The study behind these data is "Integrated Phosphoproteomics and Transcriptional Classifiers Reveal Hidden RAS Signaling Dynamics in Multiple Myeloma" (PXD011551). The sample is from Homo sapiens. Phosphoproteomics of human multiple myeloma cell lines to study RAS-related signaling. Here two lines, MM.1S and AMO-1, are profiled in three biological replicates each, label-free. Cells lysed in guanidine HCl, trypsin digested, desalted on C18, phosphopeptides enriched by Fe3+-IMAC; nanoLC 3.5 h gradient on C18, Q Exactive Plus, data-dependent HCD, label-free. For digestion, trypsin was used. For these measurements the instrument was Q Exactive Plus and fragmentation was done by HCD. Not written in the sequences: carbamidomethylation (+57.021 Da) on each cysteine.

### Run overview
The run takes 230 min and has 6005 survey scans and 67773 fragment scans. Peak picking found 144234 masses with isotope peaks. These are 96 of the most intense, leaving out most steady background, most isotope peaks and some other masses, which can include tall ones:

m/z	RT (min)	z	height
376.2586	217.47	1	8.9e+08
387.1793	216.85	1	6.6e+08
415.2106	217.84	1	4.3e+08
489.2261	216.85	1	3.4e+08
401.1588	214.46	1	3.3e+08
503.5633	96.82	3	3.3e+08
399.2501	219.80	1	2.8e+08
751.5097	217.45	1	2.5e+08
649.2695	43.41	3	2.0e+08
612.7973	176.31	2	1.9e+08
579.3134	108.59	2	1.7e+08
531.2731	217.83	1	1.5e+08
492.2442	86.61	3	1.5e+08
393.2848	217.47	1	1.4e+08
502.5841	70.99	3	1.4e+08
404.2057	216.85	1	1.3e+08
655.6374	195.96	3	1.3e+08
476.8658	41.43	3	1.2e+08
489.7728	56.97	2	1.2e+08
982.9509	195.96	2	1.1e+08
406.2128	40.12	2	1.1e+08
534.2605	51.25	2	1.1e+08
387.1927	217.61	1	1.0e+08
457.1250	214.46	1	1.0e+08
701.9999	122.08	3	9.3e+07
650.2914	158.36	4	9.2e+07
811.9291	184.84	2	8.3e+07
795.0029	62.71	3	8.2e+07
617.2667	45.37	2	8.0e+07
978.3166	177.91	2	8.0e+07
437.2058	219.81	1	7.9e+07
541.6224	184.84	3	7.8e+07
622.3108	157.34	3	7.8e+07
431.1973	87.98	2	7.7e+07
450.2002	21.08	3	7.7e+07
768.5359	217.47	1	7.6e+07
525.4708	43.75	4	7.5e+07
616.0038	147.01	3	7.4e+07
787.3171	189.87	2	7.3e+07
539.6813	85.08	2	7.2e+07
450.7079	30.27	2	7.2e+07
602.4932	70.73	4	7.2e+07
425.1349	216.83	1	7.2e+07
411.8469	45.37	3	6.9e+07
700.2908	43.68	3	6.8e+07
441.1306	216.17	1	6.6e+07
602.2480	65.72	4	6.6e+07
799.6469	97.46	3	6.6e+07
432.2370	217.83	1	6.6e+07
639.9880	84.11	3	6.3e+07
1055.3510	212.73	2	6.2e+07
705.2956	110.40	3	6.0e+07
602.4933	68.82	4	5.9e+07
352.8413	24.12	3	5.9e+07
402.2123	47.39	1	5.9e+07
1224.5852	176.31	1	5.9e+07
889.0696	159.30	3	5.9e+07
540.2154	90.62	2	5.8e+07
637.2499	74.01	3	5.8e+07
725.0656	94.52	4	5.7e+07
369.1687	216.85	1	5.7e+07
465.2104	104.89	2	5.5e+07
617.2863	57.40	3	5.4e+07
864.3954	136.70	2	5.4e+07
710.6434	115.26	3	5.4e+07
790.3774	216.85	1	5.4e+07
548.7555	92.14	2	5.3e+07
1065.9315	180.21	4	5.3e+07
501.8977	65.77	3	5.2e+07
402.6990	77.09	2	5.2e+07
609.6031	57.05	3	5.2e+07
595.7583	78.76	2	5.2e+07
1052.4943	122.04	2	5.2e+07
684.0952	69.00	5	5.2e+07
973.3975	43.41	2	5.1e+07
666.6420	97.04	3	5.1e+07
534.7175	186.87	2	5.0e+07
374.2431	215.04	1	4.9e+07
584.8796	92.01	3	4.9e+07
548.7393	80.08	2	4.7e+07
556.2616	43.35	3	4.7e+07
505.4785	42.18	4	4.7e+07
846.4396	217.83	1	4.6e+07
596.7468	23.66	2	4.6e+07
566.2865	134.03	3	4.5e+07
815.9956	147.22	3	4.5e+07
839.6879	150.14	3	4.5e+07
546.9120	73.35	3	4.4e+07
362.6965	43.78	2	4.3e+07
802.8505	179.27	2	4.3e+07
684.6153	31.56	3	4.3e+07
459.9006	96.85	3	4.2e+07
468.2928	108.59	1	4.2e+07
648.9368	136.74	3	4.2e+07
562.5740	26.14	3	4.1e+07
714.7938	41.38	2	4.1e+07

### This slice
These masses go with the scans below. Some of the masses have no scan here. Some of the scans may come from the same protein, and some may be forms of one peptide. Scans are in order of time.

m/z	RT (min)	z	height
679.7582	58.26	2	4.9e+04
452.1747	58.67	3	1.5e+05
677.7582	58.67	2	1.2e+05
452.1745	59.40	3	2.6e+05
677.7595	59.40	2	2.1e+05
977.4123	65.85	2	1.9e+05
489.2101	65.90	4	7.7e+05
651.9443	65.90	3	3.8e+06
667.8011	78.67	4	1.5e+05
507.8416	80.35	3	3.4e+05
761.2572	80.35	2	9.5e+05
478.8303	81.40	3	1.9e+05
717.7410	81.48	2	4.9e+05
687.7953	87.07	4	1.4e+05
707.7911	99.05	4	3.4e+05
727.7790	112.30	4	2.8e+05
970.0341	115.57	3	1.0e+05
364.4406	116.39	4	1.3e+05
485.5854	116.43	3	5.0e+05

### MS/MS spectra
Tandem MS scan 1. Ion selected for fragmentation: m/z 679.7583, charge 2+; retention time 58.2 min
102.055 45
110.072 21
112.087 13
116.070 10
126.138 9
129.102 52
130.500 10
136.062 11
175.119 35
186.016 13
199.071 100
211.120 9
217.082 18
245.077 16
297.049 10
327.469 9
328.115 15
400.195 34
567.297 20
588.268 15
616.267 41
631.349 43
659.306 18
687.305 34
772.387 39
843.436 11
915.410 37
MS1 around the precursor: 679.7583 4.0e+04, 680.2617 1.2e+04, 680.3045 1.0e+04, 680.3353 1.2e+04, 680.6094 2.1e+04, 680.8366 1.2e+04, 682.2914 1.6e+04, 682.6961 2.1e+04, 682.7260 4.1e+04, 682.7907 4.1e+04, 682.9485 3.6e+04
Proposed peptide: ARGDSEALDEES[Phospho]
Confidence: 99%
From: Hepatoma-derived growth factor-related protein 2 (HDGFL2, Q7Z4V5)
Ion assignments: 186.016 y1, 400.195 b4, 616.267 b6, 687.305 b7, 915.410 b9, 217.082 y2-H3PO4, 297.049 y2-H2O, 211.120 b2-NH3, 659.306 a7, 102.055 imm(E), 112.087 imm(R-NH3)

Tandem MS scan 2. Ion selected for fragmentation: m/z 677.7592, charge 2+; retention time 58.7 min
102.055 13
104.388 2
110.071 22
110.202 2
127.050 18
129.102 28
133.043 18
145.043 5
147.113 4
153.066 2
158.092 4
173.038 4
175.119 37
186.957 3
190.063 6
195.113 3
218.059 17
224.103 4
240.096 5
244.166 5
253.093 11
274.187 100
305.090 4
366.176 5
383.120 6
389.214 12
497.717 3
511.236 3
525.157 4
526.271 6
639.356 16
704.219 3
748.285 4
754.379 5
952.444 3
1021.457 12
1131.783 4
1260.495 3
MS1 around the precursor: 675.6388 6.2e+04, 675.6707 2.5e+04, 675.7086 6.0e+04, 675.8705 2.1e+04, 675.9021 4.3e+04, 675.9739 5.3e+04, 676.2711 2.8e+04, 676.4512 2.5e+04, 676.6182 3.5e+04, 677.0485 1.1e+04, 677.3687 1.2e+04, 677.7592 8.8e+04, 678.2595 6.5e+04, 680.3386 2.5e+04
Proposed peptide: CGSS[Phospho]EDLHDVR
Confidence: 95%
From: a variant or close relative of Hepatoma-derived growth factor-related protein 2 (HDGFL2, Q7Z4V5)
Ion assignments: 175.119 y1, 274.187 y2, 389.214 y3, 526.271 y4, 639.356 y5, 754.379 y6, 218.059 b2, 305.090 b3, 158.092 y1-NH3, 952.444 y8-H3PO4, 133.043 a1, 190.063 a2, 253.093 HD internal, 366.176 DLH internal, 525.157 S[Phospho]EDL internal, 102.055 imm(E), 110.071 imm(H)

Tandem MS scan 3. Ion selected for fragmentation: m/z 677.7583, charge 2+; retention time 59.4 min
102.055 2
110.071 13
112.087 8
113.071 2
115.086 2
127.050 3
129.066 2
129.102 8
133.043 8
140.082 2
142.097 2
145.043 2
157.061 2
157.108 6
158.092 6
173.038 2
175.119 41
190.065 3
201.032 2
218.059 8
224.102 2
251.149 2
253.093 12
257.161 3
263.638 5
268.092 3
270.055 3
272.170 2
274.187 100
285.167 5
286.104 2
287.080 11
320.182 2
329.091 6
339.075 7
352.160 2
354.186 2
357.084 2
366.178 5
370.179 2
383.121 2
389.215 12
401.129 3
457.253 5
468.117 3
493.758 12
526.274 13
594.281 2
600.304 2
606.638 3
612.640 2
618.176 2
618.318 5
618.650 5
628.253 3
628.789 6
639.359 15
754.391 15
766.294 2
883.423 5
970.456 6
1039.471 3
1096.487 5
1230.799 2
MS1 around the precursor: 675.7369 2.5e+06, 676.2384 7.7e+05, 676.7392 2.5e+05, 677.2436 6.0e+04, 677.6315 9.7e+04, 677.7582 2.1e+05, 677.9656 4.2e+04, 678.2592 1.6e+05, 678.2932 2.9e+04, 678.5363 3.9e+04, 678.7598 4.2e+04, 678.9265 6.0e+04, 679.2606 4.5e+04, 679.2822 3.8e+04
Same precursor as scan 2. A modification may sit on another residue here, which would move the fragments between the two sites. Shared peaks include that scan's b2, y1, y2, y3, y4, y5 and y6.
Proposed peptide: CGS[Phospho]SEDLHDVR
Confidence: 98%
From: a variant or close relative of Hepatoma-derived growth factor-related protein 2 (HDGFL2, Q7Z4V5)
Ion assignments: 175.119 y1, 274.187 y2, 389.215 y3, 526.274 y4, 639.359 y5, 320.182 y5++, 754.391 y6, 883.423 y7, 970.456 y8, 218.059 b2, 157.108 y1-H2O, 158.092 y1-NH3, 257.161 y2-NH3, 1039.471 y9-H3PO4, 1096.487 y10-H3PO4, 287.080 b3-H3PO4, 618.176 b6-H3PO4, 133.043 a1, 190.065 a2, 251.149 LH internal, 253.093 HD internal, 352.160 HDV internal, 366.178 DLH internal, 102.055 imm(E), 110.071 imm(H), 112.087 imm(R-NH3)

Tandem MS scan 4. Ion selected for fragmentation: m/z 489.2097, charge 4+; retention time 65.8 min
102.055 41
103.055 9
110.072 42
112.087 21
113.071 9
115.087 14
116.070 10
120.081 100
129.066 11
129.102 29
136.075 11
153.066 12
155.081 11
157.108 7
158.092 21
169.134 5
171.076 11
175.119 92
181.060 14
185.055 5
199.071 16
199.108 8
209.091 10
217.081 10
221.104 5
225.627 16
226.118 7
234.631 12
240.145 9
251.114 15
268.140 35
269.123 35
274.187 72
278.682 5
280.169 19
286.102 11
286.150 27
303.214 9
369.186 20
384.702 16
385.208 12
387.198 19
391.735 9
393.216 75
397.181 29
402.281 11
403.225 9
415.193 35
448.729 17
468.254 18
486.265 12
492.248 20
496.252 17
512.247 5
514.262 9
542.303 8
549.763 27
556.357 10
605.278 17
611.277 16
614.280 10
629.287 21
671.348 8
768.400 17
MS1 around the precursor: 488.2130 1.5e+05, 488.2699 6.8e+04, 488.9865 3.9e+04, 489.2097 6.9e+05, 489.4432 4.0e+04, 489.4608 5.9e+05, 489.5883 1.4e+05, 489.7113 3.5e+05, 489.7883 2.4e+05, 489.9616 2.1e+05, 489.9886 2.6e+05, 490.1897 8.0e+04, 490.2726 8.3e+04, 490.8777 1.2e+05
Proposed peptide: EREVDEDS[Phospho]EPEREVR
Confidence: 99%
From: Ubiquitin carboxyl-terminal hydrolase 39 (USP39, Q53GS9)
Ion assignments: 175.119 y1, 274.187 y2, 403.225 y3, 280.169 y4++, 393.216 y6++, 286.150 b2, 415.193 b3, 514.262 b4, 629.287 b5, 157.108 y1-H2O, 158.092 y1-NH3, 542.303 y4-NH3, 671.348 y5-NH3, 768.400 y6-NH3, 384.702 y6-NH3++, 448.729 y7-H2O++, 492.248 y8-H3PO4++, 549.763 y9-H3PO4++, 614.280 y10-H3PO4++, 268.140 b2-H2O, 269.123 b2-NH3, 397.181 b3-H2O, 496.252 b4-H2O, 611.277 b5-H2O, 102.055 a1, 387.198 a3, 486.265 a4, 512.247 EPER internal, 112.087 imm(R-NH3)

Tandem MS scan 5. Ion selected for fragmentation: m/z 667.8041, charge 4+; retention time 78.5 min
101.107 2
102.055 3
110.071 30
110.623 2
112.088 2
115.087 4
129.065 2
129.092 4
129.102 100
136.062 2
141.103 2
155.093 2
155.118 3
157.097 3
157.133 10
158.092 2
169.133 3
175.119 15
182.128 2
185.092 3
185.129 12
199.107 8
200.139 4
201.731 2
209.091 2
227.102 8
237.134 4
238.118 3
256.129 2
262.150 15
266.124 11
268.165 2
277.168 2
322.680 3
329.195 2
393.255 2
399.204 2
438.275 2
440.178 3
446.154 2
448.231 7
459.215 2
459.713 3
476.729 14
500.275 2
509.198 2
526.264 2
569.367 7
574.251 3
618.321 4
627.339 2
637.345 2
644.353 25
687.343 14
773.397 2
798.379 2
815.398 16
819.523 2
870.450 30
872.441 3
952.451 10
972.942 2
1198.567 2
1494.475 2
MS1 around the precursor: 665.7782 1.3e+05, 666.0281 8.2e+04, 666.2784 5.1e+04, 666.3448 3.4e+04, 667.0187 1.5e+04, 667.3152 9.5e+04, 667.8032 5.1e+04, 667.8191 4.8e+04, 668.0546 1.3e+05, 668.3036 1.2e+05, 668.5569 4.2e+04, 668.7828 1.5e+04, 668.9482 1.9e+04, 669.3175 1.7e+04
Proposed peptide: KAPSASDSDSKADS[Phospho]DGAKPEPVAMAR
Confidence: 15%
Other contenders: KAPSASDSDS[Phospho]KADSDGAKPEPVAMAR, 10%; KAPSASDS[Phospho]DSKADSDGAKPEPVAMAR, 10%; KAPSAS[Phospho]DSDSKADSDGAKPEPVAMAR, 10%
These differ only in where the modification sits.
From: Hepatoma-derived growth factor-related protein 2 (HDGFL2, Q7Z4V5), if the peptide is right
Ion assignments, assuming the first: 175.119 y1, 448.231 y4, 644.353 y6, 322.680 y6++, 773.397 y7, 870.450 y8, 200.139 b2, 158.092 y1-NH3, 182.128 b2-H2O, 101.107 a1, 238.118 APS-H2O internal, 256.129 APS internal, 268.165 PVA internal, 399.204 PVAM internal, 102.055 imm(E), 112.088 imm(R-NH3)

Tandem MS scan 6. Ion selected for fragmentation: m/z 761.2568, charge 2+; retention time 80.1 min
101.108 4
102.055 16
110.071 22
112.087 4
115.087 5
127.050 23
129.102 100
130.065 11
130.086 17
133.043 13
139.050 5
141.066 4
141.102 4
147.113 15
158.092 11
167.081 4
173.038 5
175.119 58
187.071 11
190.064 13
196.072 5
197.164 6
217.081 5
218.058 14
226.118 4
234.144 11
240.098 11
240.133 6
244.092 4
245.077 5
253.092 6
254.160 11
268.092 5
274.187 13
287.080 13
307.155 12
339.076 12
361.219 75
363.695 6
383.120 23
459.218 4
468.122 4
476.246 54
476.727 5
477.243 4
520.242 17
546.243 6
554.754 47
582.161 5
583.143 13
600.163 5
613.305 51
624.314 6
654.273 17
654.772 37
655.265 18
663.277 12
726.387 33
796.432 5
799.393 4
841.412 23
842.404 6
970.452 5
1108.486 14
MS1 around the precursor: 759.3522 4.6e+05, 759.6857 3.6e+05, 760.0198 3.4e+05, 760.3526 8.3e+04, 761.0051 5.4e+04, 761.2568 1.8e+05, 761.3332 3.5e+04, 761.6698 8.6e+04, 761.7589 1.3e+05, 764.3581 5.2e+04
Proposed peptide: CGS[Phospho]S[Phospho]EDLHDSVR
Confidence: 99%
From: Hepatoma-derived growth factor-related protein 2 (HDGFL2, Q7Z4V5)
Ion assignments: 175.119 y1, 274.187 y2, 361.219 y3, 476.246 y4, 613.305 y5, 726.387 y6, 363.695 y6++, 841.412 y7, 970.452 y8, 218.058 b2, 158.092 y1-NH3, 459.218 y4-NH3, 476.727 y8-H2O++, 520.242 y9-H3PO4++, 287.080 b3-H3PO4, 133.043 a1, 190.064 a2, 217.081 ED-CO internal, 245.077 ED internal, 253.092 HD internal, 102.055 imm(E), 110.071 imm(H), 112.087 imm(R-NH3)

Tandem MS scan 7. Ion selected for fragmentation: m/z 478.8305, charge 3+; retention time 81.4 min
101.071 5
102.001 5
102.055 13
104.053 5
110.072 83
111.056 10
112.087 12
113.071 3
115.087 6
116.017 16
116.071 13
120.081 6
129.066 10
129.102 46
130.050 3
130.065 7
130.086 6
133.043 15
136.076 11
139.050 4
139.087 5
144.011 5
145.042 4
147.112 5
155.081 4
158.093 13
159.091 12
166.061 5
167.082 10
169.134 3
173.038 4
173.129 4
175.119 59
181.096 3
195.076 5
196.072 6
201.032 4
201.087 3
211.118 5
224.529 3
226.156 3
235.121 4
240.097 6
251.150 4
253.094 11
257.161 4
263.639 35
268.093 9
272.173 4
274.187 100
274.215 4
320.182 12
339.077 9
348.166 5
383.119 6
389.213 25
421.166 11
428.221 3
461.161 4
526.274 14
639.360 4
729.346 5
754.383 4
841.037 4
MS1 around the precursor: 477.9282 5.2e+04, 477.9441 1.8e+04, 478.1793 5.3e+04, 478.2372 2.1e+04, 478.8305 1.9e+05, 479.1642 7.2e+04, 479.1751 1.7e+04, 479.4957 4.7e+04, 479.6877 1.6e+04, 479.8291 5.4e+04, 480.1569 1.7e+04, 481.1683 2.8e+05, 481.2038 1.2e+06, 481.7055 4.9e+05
Relative to scan 2, the neutral mass is about 79.97 Da heavier. The peaks in common include that scan's y1, y2, y3, y4, y5 and y6.
Proposed peptide: CGS[Phospho]S[Phospho]EDLHDVR
Confidence: 99%
From: a variant or close relative of Hepatoma-derived growth factor-related protein 2 (HDGFL2, Q7Z4V5)
Ion assignments: 175.119 y1, 274.187 y2, 389.213 y3, 526.274 y4, 263.639 y4++, 639.360 y5, 320.182 y5++, 754.383 y6, 158.093 y1-NH3, 257.161 y2-NH3, 133.043 a1, 251.150 LH internal, 253.094 HD internal, 102.055 imm(E), 110.072 imm(H), 112.087 imm(R-NH3)

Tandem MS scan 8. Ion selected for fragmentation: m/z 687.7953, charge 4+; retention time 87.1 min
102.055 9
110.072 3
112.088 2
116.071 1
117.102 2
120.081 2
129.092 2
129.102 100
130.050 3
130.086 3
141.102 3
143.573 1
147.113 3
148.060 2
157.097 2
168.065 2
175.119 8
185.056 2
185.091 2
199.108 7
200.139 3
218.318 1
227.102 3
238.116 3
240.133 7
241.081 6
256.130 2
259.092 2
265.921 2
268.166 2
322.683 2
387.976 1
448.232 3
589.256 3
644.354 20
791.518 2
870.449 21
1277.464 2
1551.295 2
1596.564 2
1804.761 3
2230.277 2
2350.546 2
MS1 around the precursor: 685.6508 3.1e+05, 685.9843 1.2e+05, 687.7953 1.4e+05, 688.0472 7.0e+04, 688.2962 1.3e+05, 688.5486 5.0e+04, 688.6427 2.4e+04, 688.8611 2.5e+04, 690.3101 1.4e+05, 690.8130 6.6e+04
Proposed peptide: KAPS[Phospho]ASDSDSKADS[Phospho]DGAKPEPVAMAR
Confidence: 10%
Other contenders: KAPSAS[Phospho]DSDSKADS[Phospho]DGAKPEPVAMAR, 10%; KAPS[Phospho]ASDSDS[Phospho]KADSDGAKPEPVAMAR, 5%; KAPSASDS[Phospho]DSKADS[Phospho]DGAKPEPVAMAR, 5%
These differ only in where the modification sits.
From: Hepatoma-derived growth factor-related protein 2 (HDGFL2, Q7Z4V5), if the peptide is right
Ion assignments, assuming the first: 175.119 y1, 448.232 y4, 644.354 y6, 322.683 y6++, 870.449 y8, 200.139 b2, 268.166 PVA internal, 102.055 imm(E), 112.088 imm(R-NH3)

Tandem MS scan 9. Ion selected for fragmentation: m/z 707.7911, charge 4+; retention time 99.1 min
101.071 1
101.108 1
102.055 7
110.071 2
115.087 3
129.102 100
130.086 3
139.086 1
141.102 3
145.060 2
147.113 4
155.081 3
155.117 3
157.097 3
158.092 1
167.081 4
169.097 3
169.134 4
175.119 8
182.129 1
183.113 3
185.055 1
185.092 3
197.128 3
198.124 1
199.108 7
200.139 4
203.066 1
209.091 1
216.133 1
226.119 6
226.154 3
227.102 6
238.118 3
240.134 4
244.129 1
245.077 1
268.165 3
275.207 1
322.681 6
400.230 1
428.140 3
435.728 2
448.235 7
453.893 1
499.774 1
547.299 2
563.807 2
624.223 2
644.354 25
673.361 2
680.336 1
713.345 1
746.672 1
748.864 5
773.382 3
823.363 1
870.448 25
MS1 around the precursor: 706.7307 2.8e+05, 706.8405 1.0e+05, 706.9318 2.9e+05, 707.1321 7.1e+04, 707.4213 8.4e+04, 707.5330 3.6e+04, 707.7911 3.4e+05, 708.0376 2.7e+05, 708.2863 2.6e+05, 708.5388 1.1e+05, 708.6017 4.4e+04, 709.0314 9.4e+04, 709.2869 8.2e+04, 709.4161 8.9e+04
Proposed peptide: KAPS[Phospho]ASDSDS[Phospho]KADS[Phospho]DGAKPEPVAMAR
Confidence: 15%
Other contenders: KAPS[Phospho]ASDS[Phospho]DSKADS[Phospho]DGAKPEPVAMAR, 15%; KAPS[Phospho]AS[Phospho]DSDSKADS[Phospho]DGAKPEPVAMAR, 15%; KAPSAS[Phospho]DSDS[Phospho]KADS[Phospho]DGAKPEPVAMAR, 15%
These differ only in where the modification sits.
From: Hepatoma-derived growth factor-related protein 2 (HDGFL2, Q7Z4V5), if the peptide is right
Ion assignments, assuming the first: 175.119 y1, 448.235 y4, 547.299 y5, 644.354 y6, 322.681 y6++, 870.448 y8, 435.728 y8++, 499.774 y9++, 563.807 y11++, 200.139 b2, 158.092 y1-NH3, 713.345 y14-H3PO4++, 748.864 y15-H3PO4++, 182.129 b2-H2O, 183.113 b2-NH3, 101.108 a1, 268.165 PVA internal, 102.055 imm(E)

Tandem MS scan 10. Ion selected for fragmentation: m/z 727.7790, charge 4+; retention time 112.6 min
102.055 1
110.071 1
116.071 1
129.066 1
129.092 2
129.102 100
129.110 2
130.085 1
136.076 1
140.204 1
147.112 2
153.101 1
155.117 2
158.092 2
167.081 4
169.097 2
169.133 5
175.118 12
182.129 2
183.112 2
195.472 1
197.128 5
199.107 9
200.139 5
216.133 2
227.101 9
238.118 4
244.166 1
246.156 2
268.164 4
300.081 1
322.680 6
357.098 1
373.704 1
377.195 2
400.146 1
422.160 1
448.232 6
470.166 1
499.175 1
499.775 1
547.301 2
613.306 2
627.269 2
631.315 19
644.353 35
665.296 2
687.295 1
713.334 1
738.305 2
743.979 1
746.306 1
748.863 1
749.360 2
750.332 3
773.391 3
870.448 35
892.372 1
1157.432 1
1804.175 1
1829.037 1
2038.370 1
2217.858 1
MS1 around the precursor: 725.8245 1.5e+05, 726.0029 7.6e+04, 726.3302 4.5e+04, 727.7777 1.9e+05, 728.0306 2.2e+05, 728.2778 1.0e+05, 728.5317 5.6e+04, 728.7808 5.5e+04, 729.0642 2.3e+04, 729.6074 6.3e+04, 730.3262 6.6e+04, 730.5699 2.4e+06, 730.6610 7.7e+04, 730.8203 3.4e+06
Proposed peptide: KAPS[Phospho]ASDS[Phospho]DS[Phospho]KADS[Phospho]DGAKPEPVAMAR
Confidence: 25%
Other contenders: KAPS[Phospho]AS[Phospho]DSDS[Phospho]KADS[Phospho]DGAKPEPVAMAR, 25%; KAPS[Phospho]AS[Phospho]DS[Phospho]DSKADS[Phospho]DGAKPEPVAMAR, 20%; KAPSAS[Phospho]DS[Phospho]DS[Phospho]KADS[Phospho]DGAKPEPVAMAR, 20%
These differ only in where the modification sits.
From: Hepatoma-derived growth factor-related protein 2 (HDGFL2, Q7Z4V5)
Ion assignments, assuming the first: 175.118 y1, 246.156 y2, 377.195 y3, 448.232 y4, 547.301 y5, 644.353 y6, 322.680 y6++, 773.391 y7, 870.448 y8, 499.775 y9++, 200.139 b2, 158.092 y1-NH3, 713.334 y14-H3PO4++, 748.863 y15-H3PO4++, 182.129 b2-H2O, 183.112 b2-NH3, 268.164 PVA internal, 102.055 imm(E), 749.360 y15-H3PO4++ M+1

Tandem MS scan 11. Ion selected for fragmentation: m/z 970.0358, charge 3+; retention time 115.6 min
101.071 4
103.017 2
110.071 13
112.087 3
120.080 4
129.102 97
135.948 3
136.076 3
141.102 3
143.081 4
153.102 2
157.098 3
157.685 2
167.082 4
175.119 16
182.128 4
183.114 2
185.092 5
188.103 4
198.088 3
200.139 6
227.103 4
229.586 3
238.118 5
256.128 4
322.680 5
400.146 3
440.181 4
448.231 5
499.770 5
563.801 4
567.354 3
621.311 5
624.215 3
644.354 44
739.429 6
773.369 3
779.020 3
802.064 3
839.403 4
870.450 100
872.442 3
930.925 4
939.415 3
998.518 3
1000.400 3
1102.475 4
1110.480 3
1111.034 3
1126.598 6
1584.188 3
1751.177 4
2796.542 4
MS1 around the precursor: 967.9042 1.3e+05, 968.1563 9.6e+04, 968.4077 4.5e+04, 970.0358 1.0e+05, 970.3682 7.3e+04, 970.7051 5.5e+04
Proposed peptide: KAPS[Phospho]AS[Phospho]DS[Phospho]DSKADS[Phospho]DGAKPEPVAMAR
Confidence: 20%
Other contenders: KAPS[Phospho]ASDS[Phospho]DS[Phospho]KADS[Phospho]DGAKPEPVAMAR, 20%; KAPS[Phospho]AS[Phospho]DSDS[Phospho]KADS[Phospho]DGAKPEPVAMAR, 20%; KAPSAS[Phospho]DS[Phospho]DS[Phospho]KADS[Phospho]DGAKPEPVAMAR, 15%
These differ only in where the modification sits.
From: Hepatoma-derived growth factor-related protein 2 (HDGFL2, Q7Z4V5), if the peptide is right
Ion assignments, assuming the first: 175.119 y1, 448.231 y4, 644.354 y6, 322.680 y6++, 870.450 y8, 499.770 y9++, 1126.598 y11, 563.801 y11++, 621.311 y12++, 200.139 b2, 182.128 b2-H2O, 183.114 b2-NH3, 227.103 PE internal, 112.087 imm(R-NH3)

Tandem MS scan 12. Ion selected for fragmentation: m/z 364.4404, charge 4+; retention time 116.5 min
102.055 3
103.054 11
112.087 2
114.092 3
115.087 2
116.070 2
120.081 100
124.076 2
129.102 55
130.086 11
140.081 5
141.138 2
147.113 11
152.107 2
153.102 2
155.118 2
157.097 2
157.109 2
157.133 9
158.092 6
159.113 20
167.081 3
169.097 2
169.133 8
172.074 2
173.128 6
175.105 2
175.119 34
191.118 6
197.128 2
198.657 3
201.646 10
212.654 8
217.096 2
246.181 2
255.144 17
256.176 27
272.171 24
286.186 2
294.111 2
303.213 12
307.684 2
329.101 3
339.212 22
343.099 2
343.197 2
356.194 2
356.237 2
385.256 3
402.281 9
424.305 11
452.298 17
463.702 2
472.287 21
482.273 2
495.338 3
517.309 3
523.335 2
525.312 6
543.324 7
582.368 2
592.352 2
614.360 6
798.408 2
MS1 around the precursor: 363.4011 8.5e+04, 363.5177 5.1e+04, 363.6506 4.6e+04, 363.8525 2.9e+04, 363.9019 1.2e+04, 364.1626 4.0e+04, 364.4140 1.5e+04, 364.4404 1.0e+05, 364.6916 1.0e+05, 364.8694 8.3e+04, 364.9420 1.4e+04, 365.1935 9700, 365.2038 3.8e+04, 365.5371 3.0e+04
Proposed peptide: FALKVDS[Phospho]PDVKR
Confidence: 99%
From: Hepatoma-derived growth factor-related protein 2 (HDGFL2, Q7Z4V5)
Ion assignments: 175.119 y1, 303.213 y2, 402.281 y3, 201.646 y3++, 517.309 y4, 614.360 y5, 307.684 y5++, 157.109 y1-H2O, 158.092 y1-NH3, 286.186 y2-NH3, 385.256 y3-NH3, 798.408 y7-H3PO4, 191.118 a2, 343.197 KVD internal, 112.087 imm(R-NH3), 120.081 imm(F)

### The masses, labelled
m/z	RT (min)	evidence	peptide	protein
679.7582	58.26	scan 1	ARGDSEALDEES[Phospho]	HDGFL2
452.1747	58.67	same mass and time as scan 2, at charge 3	CGSS[Phospho]EDLHDVR	a variant or close relative of HDGFL2
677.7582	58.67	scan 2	CGSS[Phospho]EDLHDVR	a variant or close relative of HDGFL2
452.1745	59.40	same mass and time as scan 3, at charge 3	CGS[Phospho]SEDLHDVR	a variant or close relative of HDGFL2
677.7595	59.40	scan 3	CGS[Phospho]SEDLHDVR	a variant or close relative of HDGFL2
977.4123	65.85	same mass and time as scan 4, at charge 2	EREVDEDS[Phospho]EPEREVR	USP39
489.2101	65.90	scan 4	EREVDEDS[Phospho]EPEREVR	USP39
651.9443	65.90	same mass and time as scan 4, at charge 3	EREVDEDS[Phospho]EPEREVR	USP39
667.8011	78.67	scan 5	KAPSASDSDSKADS[Phospho]DGAKPEPVAMAR (only a guess)	HDGFL2, if the peptide is right
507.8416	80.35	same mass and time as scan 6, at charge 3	CGS[Phospho]S[Phospho]EDLHDSVR	HDGFL2
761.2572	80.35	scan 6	CGS[Phospho]S[Phospho]EDLHDSVR	HDGFL2
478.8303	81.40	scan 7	CGS[Phospho]S[Phospho]EDLHDVR	a variant or close relative of HDGFL2
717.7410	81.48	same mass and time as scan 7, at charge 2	CGS[Phospho]S[Phospho]EDLHDVR	a variant or close relative of HDGFL2
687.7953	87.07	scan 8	KAPS[Phospho]ASDSDSKADS[Phospho]DGAKPEPVAMAR (only a guess)	HDGFL2, if the peptide is right
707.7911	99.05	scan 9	KAPS[Phospho]ASDSDS[Phospho]KADS[Phospho]DGAKPEPVAMAR (only a guess)	HDGFL2, if the peptide is right
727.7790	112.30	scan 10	KAPS[Phospho]ASDS[Phospho]DS[Phospho]KADS[Phospho]DGAKPEPVAMAR (site uncertain)	HDGFL2
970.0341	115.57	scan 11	KAPS[Phospho]AS[Phospho]DS[Phospho]DSKADS[Phospho]DGAKPEPVAMAR (only a guess)	HDGFL2, if the peptide is right
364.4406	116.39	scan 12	FALKVDS[Phospho]PDVKR	HDGFL2
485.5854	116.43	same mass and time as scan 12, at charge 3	FALKVDS[Phospho]PDVKR	HDGFL2

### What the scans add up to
- Scans 1, 2, 3, 6, 7, 10 and 12: 5 peptides of Hepatoma-derived growth factor-related protein 2 (HDGFL2, Q7Z4V5) or of its close relatives. Scans 5, 8, 9 and 11 may belong here too.